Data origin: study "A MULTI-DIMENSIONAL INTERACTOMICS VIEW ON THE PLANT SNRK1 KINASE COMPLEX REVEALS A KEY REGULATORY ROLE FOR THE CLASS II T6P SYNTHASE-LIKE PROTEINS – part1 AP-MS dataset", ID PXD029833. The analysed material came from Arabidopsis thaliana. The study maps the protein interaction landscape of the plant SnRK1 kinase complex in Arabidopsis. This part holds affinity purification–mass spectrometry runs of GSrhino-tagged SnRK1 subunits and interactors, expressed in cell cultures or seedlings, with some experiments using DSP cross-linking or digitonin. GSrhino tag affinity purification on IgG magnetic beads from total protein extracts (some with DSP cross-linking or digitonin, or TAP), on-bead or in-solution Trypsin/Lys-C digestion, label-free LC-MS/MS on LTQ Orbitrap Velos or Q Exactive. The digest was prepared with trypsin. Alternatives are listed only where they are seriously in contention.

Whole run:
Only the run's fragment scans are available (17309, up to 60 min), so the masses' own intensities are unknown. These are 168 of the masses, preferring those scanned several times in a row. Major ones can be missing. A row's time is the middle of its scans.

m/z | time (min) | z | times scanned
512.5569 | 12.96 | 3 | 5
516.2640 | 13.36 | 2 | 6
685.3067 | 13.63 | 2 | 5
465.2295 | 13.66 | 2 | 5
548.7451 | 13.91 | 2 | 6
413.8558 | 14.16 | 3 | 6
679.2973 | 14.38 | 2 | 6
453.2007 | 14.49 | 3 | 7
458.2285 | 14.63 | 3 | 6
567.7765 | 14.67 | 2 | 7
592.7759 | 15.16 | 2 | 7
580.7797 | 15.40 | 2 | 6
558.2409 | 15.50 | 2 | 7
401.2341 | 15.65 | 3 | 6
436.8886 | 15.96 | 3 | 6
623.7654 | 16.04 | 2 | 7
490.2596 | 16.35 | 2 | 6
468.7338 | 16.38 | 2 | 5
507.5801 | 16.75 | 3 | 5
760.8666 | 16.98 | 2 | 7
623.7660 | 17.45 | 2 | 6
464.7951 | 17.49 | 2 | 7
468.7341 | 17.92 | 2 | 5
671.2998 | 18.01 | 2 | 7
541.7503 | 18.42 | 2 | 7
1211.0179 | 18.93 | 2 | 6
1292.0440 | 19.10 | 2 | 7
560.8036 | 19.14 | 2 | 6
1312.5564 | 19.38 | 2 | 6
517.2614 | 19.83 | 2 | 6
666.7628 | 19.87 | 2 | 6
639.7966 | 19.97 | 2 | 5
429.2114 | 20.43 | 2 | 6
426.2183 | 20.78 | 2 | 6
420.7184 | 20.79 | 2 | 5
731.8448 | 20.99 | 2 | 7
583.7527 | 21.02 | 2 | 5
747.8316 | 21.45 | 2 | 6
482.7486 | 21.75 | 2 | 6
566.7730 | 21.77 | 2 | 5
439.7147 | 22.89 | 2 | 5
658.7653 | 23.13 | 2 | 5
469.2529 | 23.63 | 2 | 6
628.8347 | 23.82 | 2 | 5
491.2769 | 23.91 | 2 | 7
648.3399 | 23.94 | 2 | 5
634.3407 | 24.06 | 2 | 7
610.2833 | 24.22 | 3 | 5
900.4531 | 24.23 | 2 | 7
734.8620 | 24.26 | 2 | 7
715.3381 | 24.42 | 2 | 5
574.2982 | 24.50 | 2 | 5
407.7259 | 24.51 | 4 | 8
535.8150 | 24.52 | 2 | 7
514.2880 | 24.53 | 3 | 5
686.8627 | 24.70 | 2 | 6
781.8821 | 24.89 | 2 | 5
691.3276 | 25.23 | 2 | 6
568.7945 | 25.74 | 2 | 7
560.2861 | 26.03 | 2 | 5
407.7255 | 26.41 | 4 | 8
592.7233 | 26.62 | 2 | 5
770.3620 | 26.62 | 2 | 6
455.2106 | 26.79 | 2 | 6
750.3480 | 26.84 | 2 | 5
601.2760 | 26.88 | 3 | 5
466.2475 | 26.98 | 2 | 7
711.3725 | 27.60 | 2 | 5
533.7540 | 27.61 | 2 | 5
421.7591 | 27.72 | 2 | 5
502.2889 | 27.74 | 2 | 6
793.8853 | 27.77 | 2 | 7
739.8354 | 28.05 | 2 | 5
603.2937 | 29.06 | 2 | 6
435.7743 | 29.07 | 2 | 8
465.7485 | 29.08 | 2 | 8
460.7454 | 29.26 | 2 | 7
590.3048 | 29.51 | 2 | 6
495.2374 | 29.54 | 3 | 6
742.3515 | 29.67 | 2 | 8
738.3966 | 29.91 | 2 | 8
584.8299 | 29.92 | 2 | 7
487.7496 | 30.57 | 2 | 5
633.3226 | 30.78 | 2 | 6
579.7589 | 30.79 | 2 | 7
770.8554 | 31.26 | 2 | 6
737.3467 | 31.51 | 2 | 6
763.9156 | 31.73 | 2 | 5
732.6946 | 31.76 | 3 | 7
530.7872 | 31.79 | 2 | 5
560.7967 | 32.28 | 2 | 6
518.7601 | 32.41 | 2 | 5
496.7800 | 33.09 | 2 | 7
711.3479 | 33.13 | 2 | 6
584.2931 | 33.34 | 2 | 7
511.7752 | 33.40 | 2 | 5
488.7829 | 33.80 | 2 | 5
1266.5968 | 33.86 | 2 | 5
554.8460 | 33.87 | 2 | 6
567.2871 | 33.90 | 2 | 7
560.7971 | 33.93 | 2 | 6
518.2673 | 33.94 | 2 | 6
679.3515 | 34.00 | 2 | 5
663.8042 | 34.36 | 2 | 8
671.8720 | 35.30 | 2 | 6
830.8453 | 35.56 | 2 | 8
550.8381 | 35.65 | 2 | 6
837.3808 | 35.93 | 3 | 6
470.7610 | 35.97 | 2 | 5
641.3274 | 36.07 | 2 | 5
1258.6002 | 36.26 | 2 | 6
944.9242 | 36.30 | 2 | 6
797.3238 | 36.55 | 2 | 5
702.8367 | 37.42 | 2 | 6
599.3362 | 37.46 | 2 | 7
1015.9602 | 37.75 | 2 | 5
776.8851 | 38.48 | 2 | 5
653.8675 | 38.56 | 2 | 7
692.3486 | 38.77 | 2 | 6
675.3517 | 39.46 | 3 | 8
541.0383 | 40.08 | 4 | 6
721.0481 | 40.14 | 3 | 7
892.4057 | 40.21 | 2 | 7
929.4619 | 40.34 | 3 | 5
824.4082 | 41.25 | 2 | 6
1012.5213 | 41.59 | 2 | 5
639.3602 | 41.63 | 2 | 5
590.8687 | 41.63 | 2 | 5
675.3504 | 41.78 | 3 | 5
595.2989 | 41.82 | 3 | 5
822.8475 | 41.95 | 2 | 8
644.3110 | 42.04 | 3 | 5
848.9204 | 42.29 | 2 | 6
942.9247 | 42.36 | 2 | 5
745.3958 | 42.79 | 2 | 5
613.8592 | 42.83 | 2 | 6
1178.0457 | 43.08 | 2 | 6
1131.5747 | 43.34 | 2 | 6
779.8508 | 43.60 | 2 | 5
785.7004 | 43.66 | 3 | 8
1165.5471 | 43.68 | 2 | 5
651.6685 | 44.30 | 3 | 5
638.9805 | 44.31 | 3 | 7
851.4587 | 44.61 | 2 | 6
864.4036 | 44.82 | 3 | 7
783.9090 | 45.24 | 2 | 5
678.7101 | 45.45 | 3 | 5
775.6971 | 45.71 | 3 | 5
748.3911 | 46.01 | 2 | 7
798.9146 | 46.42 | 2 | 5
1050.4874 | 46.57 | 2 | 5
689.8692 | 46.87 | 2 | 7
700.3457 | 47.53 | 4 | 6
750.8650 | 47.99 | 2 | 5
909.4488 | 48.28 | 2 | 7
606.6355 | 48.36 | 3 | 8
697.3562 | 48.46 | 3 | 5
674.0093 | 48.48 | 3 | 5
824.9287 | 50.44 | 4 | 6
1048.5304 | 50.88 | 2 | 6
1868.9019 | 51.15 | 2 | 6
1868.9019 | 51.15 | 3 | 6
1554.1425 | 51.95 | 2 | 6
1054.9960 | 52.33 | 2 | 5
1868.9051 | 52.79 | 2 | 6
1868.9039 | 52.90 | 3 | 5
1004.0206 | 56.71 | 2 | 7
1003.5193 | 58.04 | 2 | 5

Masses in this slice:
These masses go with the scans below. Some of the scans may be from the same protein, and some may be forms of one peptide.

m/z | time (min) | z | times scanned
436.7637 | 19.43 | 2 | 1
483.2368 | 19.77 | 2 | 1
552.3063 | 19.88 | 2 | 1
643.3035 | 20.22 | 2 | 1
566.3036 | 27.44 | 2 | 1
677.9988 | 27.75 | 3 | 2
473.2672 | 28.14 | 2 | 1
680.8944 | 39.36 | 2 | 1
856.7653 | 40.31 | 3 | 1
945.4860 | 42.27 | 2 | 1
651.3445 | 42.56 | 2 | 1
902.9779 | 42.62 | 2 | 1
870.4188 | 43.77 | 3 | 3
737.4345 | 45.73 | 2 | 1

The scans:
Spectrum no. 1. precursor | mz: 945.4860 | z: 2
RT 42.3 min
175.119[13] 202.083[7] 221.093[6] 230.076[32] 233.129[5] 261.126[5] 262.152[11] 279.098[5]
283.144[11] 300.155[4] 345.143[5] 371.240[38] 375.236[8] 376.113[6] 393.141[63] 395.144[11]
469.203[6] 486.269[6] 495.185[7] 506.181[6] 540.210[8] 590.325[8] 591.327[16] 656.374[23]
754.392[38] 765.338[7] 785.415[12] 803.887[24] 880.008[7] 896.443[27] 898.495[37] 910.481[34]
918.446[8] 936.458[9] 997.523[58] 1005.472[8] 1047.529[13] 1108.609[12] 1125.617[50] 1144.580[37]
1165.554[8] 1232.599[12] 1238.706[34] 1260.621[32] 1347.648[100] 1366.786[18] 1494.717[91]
Explained peaks: 175.119 is y1 +R, 371.240 is y3 +PV, 486.269 is y4 +D, 656.374 is y6 +GL, 785.415 is y7 +E, 898.495 is y8 +L, 1125.617 is y10 +QV, 1238.706 is y11 +I, 1366.786 is y12 +Q, 221.093 is b2 +GY, 765.338 is b7, 1108.609 is y10-NH3, 506.181 is b5-H2O, 300.155 is internal LEG, 345.143 is internal SEQ
Ranked matches:
  GYSSEQIQVLEGLDPVR (99%)
Source protein: DNA gyrase subunit B, mitochondrial (GYRBM, Q94BZ7)

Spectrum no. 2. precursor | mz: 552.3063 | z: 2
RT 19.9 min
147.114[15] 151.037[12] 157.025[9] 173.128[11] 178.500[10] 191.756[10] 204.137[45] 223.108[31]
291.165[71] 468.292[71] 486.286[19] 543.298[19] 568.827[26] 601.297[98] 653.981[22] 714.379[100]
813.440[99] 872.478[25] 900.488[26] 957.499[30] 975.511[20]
Explained peaks: 147.114 is y1 +K, 204.137 is y2 +G, 291.165 is y3 +S, 601.297 is b5, 714.379 is b6 +I, 813.440 is b7 +V, 900.488 is b8 +S, 957.499 is b9 +G, 486.286 is y5-NH3, 173.128 is a2, 543.298 is precursor-H2O^2
Ranked matches:
  SIREDIVSGK (99%)
Source protein: Peptidyl-prolyl cis-trans isomerase Pin1 (PIN1, Q9SL42)

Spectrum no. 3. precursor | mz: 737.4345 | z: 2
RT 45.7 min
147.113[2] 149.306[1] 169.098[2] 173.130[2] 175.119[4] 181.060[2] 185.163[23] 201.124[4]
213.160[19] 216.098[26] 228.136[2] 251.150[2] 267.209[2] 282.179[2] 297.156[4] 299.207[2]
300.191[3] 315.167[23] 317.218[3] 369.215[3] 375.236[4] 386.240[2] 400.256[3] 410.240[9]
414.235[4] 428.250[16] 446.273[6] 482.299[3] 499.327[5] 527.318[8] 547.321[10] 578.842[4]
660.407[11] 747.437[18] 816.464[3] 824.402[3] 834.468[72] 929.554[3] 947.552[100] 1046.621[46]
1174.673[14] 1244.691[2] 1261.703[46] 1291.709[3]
Explained peaks: 175.119 is y1 +R, 375.236 is y3 +SL, 446.273 is y4 +A, 547.321 is y5 +T, 660.407 is y6 +L, 747.437 is y7 +S, 834.468 is y8 +S, 947.552 is y9 +I, 1046.621 is y10 +V, 1174.673 is y11 +Q, 1261.703 is y12 +S, 213.160 is b2 +LV, 300.191 is b3 +S, 428.250 is b4 +Q, 527.318 is b5 +V, 816.464 is y8-H2O, 578.842 is y11-H2O^2, 1244.691 is y12-NH3, 282.179 is b3-H2O, 410.240 is b4-H2O, 185.163 is a2, 400.256 is a4, 499.327 is a5, 173.130 is internal IS-CO, 201.124 is internal IS, 216.098 is internal SQ, 228.136 is internal QV, 297.156 is internal VSQ-H2O, 315.167 is internal VSQ, 414.235 is internal VSQV
Ranked matches:
  LVSQVISSLTASLR (99%)
Source protein: Tubulin alpha-6 chain (TUBA6, P29511) (or a close relative)

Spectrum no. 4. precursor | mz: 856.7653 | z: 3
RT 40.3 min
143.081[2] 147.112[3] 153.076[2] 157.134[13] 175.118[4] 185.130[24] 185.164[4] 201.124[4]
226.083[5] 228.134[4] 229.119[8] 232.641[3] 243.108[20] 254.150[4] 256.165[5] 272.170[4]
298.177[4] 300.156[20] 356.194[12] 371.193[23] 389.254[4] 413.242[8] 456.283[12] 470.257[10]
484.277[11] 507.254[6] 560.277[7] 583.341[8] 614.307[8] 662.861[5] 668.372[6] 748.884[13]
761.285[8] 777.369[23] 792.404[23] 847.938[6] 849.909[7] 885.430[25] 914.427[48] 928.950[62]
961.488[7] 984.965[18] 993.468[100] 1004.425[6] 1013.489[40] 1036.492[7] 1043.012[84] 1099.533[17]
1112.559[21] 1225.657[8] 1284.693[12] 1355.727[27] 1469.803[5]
Explained peaks: 175.118 is y1 +R, 614.307 is y6, 777.369 is y7 +Y, 914.427 is y8 +H, 1013.489 is y9 +V, 507.254 is y9^2, 1112.559 is y10 +V, 1225.657 is y11 +L, 662.861 is y12^2 +V, 748.884 is y14^2 +GD, 792.404 is y15^2 +S, 849.909 is y16^2 +D, 885.430 is y17^2 +A, 928.950 is y18^2 +S, 993.468 is y19^2 +E, 1043.012 is y20^2 +V, 1099.533 is y21^2 +L, 185.130 is b2 +AL, 256.165 is b3 +A, 371.193 is b4 +D, 484.277 is b5 +L, 583.341 is b6 +V, 984.965 is y19-NH3^2, 157.134 is a2, 456.283 is a5, 201.124 is internal DL-CO, 229.119 is internal DL, 300.156 is internal LAD, 413.242 is internal LADL
Ranked matches:
  ALADLVESADSGDVLVVHYSGHGTR (99%)
Source protein: Metacaspase-4 (AMC4, O64517)

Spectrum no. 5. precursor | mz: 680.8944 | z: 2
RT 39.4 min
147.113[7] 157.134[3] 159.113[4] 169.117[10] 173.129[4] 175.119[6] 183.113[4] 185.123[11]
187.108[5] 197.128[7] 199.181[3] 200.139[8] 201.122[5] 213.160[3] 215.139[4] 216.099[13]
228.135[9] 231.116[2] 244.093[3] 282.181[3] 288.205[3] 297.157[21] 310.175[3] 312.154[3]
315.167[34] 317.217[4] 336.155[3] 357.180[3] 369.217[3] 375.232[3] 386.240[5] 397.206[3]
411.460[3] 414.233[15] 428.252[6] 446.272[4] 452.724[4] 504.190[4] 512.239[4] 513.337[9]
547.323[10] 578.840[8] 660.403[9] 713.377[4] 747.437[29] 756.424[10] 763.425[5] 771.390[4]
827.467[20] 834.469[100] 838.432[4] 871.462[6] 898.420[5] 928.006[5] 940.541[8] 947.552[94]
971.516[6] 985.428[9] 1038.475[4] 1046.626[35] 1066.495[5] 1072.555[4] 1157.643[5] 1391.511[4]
Compared with scan 3, the neutral mass is about 113.08 Da lighter. Shared peaks include that scan's y3, y4, y5, y6, y7, y8, y9 and y10. Moved by the same mass: scan 3's b3 to 187.108 (b2 here), b4 to 315.167 (b3 here), b5 to 414.233 (b4 here).
Explained peaks: 175.119 is y1 +R, 288.205 is y2 +L, 375.232 is y3 +S, 446.272 is y4 +A, 547.323 is y5 +T, 660.403 is y6 +L, 747.437 is y7 +S, 834.469 is y8 +S, 947.552 is y9 +I, 1046.626 is y10 +V, 187.108 is b2 +VS, 315.167 is b3 +Q, 414.233 is b4 +V, 1157.643 is y11-NH3, 578.840 is y11-H2O^2, 297.157 is b3-H2O, 397.206 is b4-NH3, 159.113 is a2, 386.240 is a4, 173.129 is internal IS-CO, 183.113 is internal IS-H2O, 197.128 is internal LT-H2O, 200.139 is internal QV-CO, 201.122 is internal IS, 213.160 is internal VI, 215.139 is internal LT, 216.099 is internal SQ, 228.135 is internal QV, 428.252 is internal SQVI
Ranked matches:
  VSQVISSLTASLR (99%)
Source protein: Tubulin alpha-6 chain (TUBA6, P29511) (or a close relative)

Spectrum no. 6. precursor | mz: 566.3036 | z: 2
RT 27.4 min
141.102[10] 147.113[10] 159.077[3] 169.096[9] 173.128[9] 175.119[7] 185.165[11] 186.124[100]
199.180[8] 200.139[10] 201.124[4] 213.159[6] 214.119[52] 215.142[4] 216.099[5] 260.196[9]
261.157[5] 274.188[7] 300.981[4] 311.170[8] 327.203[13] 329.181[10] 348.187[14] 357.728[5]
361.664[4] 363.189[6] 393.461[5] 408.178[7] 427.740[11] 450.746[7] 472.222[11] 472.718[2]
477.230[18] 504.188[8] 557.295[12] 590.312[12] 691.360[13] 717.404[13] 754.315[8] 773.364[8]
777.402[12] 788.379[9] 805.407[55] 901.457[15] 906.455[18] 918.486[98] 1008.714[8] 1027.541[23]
Explained peaks: 147.113 is y1 +K, 261.157 is y2 +N, 348.187 is y3 +S, 477.230 is y4 +E, 590.312 is y5 +I, 691.360 is y6 +T, 805.407 is y7 +N, 918.486 is y8 +I, 214.119 is b2 +NV, 327.203 is b3 +I, 788.379 is y7-NH3, 901.457 is y8-NH3, 450.746 is y8-H2O^2, 186.124 is a2, 557.295 is precursor-H2O^2, 185.165 is internal VI-CO, 213.159 is internal VI, 216.099 is internal NT, 311.170 is internal INT-H2O, 329.181 is internal INT
Ranked matches:
  NVINTIESNK (99%)
Source protein: Eukaryotic translation initiation factor 3 subunit M (C24_LOCUS22223, A0A5S9Y4P9)

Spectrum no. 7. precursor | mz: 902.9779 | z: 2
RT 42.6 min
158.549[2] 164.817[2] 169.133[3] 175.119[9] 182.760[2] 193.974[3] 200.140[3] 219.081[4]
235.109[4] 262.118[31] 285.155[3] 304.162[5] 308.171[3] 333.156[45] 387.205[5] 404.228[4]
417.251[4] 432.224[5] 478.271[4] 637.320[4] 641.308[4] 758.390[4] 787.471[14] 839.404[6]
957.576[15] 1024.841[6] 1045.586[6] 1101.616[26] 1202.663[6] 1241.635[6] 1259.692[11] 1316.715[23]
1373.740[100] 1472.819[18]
Explained peaks: 175.119 is y1 +R, 304.162 is y2 +E, 417.251 is y3 +L, 787.471 is y7, 957.576 is y9 +GL, 1101.616 is y11 +GS, 1202.663 is y12 +T, 1259.692 is y13 +G, 1316.715 is y14 +G, 1373.740 is y15 +G, 1472.819 is y16 +V, 262.118 is b2 +FN, 333.156 is b3 +A, 432.224 is b4 +V, 404.228 is a4, 285.155 is internal NAV
Ranked matches:
  FNAVGGGTGSGLGSLLLER (99%)
Source protein: Tubulin alpha-6 chain (TUBA6, P29511) (or a close relative)

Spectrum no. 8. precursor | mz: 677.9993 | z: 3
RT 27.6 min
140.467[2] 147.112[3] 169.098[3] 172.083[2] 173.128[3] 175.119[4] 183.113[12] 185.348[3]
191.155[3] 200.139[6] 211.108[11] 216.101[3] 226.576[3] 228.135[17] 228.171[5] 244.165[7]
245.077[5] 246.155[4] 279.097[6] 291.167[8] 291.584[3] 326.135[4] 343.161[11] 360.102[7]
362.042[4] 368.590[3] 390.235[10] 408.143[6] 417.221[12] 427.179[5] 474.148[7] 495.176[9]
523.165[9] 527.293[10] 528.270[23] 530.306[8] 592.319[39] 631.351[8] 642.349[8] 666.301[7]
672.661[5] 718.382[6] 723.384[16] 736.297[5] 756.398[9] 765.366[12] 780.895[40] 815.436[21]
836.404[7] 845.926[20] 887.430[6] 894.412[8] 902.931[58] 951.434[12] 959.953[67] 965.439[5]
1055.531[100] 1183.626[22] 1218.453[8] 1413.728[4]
Explained peaks: 147.112 is y1 +K, 291.167 is y3 +GS, 390.235 is y4 +V, 527.293 is y5 +H, 756.398 is y7 +QT, 1055.531 is y10 +PAM, 528.270 is y10^2, 1183.626 is y11 +K, 592.319 is y11^2, 723.384 is y13^2 +YV, 780.895 is y14^2 +D, 902.931 is y16^2 +DE, 959.953 is y17^2 +N, 228.135 is b2 +LN, 343.161 is b3 +D, 836.404 is y15-H2O^2, 894.412 is y16-NH3^2, 951.434 is y17-NH3^2, 211.108 is b2-NH3, 326.135 is b3-NH3, 200.139 is a2, 169.098 is internal PA, 228.171 is internal VK, 245.077 is internal DE, 279.097 is internal DY, 360.102 is internal DED, 408.143 is internal EDY, 474.148 is internal NDED, 523.165 is internal DEDY, 666.301 is internal PAMQTH
Ranked matches:
  LNDEDYVKPAMQTHVGSK (99%)
Source protein: Metacaspase-4 (AMC4, O64517)

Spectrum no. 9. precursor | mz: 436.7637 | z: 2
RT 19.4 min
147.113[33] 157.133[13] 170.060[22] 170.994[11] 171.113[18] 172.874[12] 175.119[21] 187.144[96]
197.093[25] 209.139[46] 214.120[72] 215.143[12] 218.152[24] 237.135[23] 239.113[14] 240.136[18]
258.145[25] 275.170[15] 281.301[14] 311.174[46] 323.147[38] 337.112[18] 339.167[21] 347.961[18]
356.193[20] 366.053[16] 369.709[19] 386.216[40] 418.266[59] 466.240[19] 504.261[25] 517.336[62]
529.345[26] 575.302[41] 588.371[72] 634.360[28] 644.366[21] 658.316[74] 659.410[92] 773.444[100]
Explained peaks: 147.113 is y1 +K, 418.266 is y4 +GTI, 517.336 is y5 +V, 588.371 is y6 +A, 659.410 is y7 +A, 214.120 is b2 +VN, 356.193 is b4 +AA, 197.093 is b2-NH3, 339.167 is b4-NH3, 171.113 is internal AV, 240.136 is internal VGT-H2O, 258.145 is internal VGT
Ranked matches:
  VNAAVGTIK (99%)
Source protein: Tubulin alpha-6 chain (TUBA6, P29511) (or a close relative)

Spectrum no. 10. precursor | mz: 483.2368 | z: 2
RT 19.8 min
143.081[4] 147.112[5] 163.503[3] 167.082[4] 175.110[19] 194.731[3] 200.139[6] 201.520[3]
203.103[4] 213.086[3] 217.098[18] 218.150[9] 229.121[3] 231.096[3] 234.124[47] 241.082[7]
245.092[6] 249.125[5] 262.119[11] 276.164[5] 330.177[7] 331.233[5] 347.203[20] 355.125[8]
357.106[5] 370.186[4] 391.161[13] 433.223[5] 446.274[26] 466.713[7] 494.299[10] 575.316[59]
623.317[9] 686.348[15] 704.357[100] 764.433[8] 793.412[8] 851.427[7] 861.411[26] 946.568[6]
Explained peaks: 276.164 is y2 +TR, 347.203 is y3 +A, 446.274 is y4 +V, 575.316 is y5 +E, 704.357 is y6 +E, 851.427 is y7 +F, 262.119 is b2 +NF, 391.161 is b3 +E, 330.177 is y3-NH3, 686.348 is y6-H2O, 245.092 is b2-NH3, 234.124 is a2, 229.121 is internal EV
Ranked matches:
  NFEEVATR (99%)
Source protein: Peptidyl-prolyl cis-trans isomerase Pin1 (PIN1, Q9SL42)

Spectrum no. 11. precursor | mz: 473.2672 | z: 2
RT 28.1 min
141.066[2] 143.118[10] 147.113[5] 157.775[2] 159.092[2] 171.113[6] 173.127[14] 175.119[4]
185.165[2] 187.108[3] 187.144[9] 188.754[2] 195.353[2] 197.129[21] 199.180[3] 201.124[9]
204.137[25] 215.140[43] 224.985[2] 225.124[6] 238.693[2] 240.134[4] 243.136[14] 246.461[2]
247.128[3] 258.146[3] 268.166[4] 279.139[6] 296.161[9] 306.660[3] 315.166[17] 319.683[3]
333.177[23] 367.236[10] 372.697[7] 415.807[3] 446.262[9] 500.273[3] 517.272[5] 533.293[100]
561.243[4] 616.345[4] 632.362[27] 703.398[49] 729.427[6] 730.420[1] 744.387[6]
Explained peaks: 147.113 is y1 +K, 204.137 is y2 +G, 333.177 is y3 +E, 446.262 is y4 +I, 533.293 is y5 +S, 632.362 is y6 +V, 703.398 is y7 +A, 243.136 is b2 +EL, 500.273 is b5 +AVS, 187.108 is y2-NH3, 315.166 is y3-H2O, 258.146 is y5-H2O^2, 225.124 is b2-H2O, 296.161 is b3-H2O, 215.140 is a2, 143.118 is internal AV-CO, 171.113 is internal AV, 173.127 is internal SI-CO, 201.124 is internal SI
Ranked matches:
  ELAVSIEGK (99%)
Source protein: T-complex protein 1 subunit eta (CCT7, Q9SF16)

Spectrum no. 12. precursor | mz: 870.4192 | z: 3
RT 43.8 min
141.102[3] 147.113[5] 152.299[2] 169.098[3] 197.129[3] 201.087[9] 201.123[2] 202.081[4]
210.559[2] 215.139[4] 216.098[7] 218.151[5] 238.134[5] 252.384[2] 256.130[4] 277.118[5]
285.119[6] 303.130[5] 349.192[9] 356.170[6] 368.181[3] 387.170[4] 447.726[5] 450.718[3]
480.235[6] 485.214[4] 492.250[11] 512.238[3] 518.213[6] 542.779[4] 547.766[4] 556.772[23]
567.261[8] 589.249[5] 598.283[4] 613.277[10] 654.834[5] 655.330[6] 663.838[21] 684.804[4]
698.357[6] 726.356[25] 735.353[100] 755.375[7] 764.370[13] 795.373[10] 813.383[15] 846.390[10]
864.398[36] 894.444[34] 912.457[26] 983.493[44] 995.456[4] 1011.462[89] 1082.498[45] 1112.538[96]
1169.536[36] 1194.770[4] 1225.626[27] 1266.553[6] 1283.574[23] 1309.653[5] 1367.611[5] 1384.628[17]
Explained peaks: 147.113 is y1 +K, 218.151 is y2 +A, 349.192 is y3 +M, 480.235 is y4 +M, 567.261 is y5 +S, 735.353 is y7 +PA, 368.181 is y7^2, 864.398 is y8 +E, 1011.462 is y9 +F, 1082.498 is y10 +A, 1169.536 is y11 +S, 1283.574 is y12 +N, 1384.628 is y13 +T, 356.170 is b3 +AFH, 485.214 is b4 +E, 613.277 is b5 +Q, 726.356 is b6 +L, 813.383 is b7 +S, 912.457 is b8 +V, 983.493 is b9 +A, 492.250 is b9^2, 1112.538 is b10 +E, 556.772 is b10^2, 1225.626 is b11 +I, 663.838 is b12^2 +T, 764.370 is b14^2 +NS, 201.123 is y2-NH3, 846.390 is y8-H2O, 1266.553 is y12-NH3, 1367.611 is y13-NH3, 795.373 is b7-H2O, 894.444 is b8-H2O, 447.726 is b8-H2O^2, 547.766 is b10-H2O^2, 1309.653 is b12-NH3, 654.834 is b12-H2O^2, 655.330 is b12-NH3^2, 755.375 is b14-H2O^2, 698.357 is a6, 141.102 is internal PA-CO, 169.098 is internal PA, 197.129 is internal IT-H2O, 201.087 is internal AE, 202.081 is internal NS, 215.139 is internal IT, 216.098 is internal TN, 256.130 is internal PAS, 277.118 is internal FE, 285.119 is internal TNS-H2O, 303.130 is internal TNS, 387.170 is internal PASM, 518.213 is internal PASMM, 589.249 is internal PASMMA
Ranked matches:
  AFHEQLSVAEITNSAFEPASMMAK (99%)
Source protein: Tubulin alpha-6 chain (TUBA6, P29511) (or a close relative)

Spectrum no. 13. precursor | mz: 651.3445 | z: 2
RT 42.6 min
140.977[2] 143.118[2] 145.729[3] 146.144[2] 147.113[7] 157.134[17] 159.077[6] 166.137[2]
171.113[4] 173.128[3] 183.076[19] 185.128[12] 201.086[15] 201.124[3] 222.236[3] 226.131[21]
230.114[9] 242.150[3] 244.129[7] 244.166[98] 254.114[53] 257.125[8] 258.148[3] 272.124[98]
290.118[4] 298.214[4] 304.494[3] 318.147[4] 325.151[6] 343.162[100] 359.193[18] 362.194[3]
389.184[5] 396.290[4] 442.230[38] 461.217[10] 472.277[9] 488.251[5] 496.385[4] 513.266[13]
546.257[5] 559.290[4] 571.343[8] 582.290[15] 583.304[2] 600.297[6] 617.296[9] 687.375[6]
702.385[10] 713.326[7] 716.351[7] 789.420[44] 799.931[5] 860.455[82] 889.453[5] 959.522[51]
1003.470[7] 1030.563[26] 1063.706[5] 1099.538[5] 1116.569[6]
Explained peaks: 147.113 is y1 +K, 244.166 is y2 +P, 359.193 is y3 +D, 472.277 is y4 +L, 571.343 is y5 +V, 702.385 is y6 +M, 789.420 is y7 +S, 860.455 is y8 +A, 959.522 is y9 +V, 1030.563 is y10 +A, 201.086 is b2 +[+42.0106]-AS, 272.124 is b3 +A, 343.162 is b4 +A, 442.230 is b5 +V, 513.266 is b6 +A, 600.297 is b7 +S, 183.076 is b2-H2O, 254.114 is b3-H2O, 325.151 is b4-H2O, 582.290 is b7-H2O, 713.326 is b8-H2O, 244.129 is a3, 143.118 is internal AV-CO, 159.077 is internal SA, 171.113 is internal AV, 230.114 is internal SAA, 242.150 is internal AAV, 290.118 is internal ASM, 318.147 is internal SMV, 389.184 is internal VASM
Ranked matches:
  [+42.0106]-ASAAVASMVLDPK (99%)
Source protein: 26S proteasome regulatory subunit 6B homolog (RPT3, Q9SEI4)

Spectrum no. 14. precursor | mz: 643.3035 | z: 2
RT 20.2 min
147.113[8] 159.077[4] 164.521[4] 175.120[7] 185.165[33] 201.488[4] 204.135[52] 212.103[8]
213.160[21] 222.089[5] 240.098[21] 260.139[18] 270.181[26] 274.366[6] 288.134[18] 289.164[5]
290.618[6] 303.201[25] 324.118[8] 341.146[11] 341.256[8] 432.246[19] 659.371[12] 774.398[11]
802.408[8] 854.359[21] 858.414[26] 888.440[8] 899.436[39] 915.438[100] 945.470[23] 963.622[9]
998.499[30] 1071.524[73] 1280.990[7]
Explained peaks: 147.113 is y1 +K, 204.135 is y2 +G, 303.201 is y3 +V, 432.246 is y4 +E, 659.371 is y6 +NI, 774.398 is y7 +D, 888.440 is y8 +N, 945.470 is y9 +G, 240.098 is b2 +[-17.0265]-QQ, 341.146 is b3 +T, 854.359 is b8, 222.089 is b2-H2O, 324.118 is b3-NH3, 212.103 is a2
Ranked matches:
  [-17.0265]-QQTGNDNIEVGK (99%)
Source protein: Metacaspase-4 (AMC4, O64517)

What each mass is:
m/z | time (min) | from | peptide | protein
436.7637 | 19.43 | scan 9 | VNAAVGTIK | TUBA6 (or a close relative)
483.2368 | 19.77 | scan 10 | NFEEVATR | PIN1
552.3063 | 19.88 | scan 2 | SIREDIVSGK | PIN1
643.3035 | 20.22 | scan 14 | [-17.0265]-QQTGNDNIEVGK | AMC4
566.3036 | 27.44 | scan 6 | NVINTIESNK | Eukaryotic translation initiation factor 3 subunit M (A0A5S9Y4P9)
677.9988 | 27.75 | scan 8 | LNDEDYVKPAMQTHVGSK | AMC4
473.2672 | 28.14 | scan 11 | ELAVSIEGK | CCT7
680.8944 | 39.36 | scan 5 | VSQVISSLTASLR | TUBA6 (or a close relative)
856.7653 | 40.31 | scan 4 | ALADLVESADSGDVLVVHYSGHGTR | AMC4
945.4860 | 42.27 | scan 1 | GYSSEQIQVLEGLDPVR | GYRBM
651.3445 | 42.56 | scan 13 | [+42.0106]-ASAAVASMVLDPK | RPT3
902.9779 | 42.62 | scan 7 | FNAVGGGTGSGLGSLLLER | TUBA6 (or a close relative)
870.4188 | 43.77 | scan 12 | AFHEQLSVAEITNSAFEPASMMAK | TUBA6 (or a close relative)
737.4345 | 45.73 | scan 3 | LVSQVISSLTASLR | TUBA6 (or a close relative)

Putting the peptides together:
- Scans 2 and 10: 2 peptides of Peptidyl-prolyl cis-trans isomerase Pin1 (PIN1, Q9SL42). These scans cover residues 47-56 and 58-65 of its 119 residues.
- Scans 3, 5, 7, 9 and 12: 5 peptides of Tubulin alpha-6 chain (TUBA6, P29511). These scans cover residues 138-156, 230-243, 281-304 and 328-336 of its 450 residues. Each could also come from a close relative.
- Scans 4, 8 and 14: 3 peptides of Metacaspase-4 (AMC4, O64517). These scans cover residues 65-89, 238-249 and 303-320 of its 418 residues.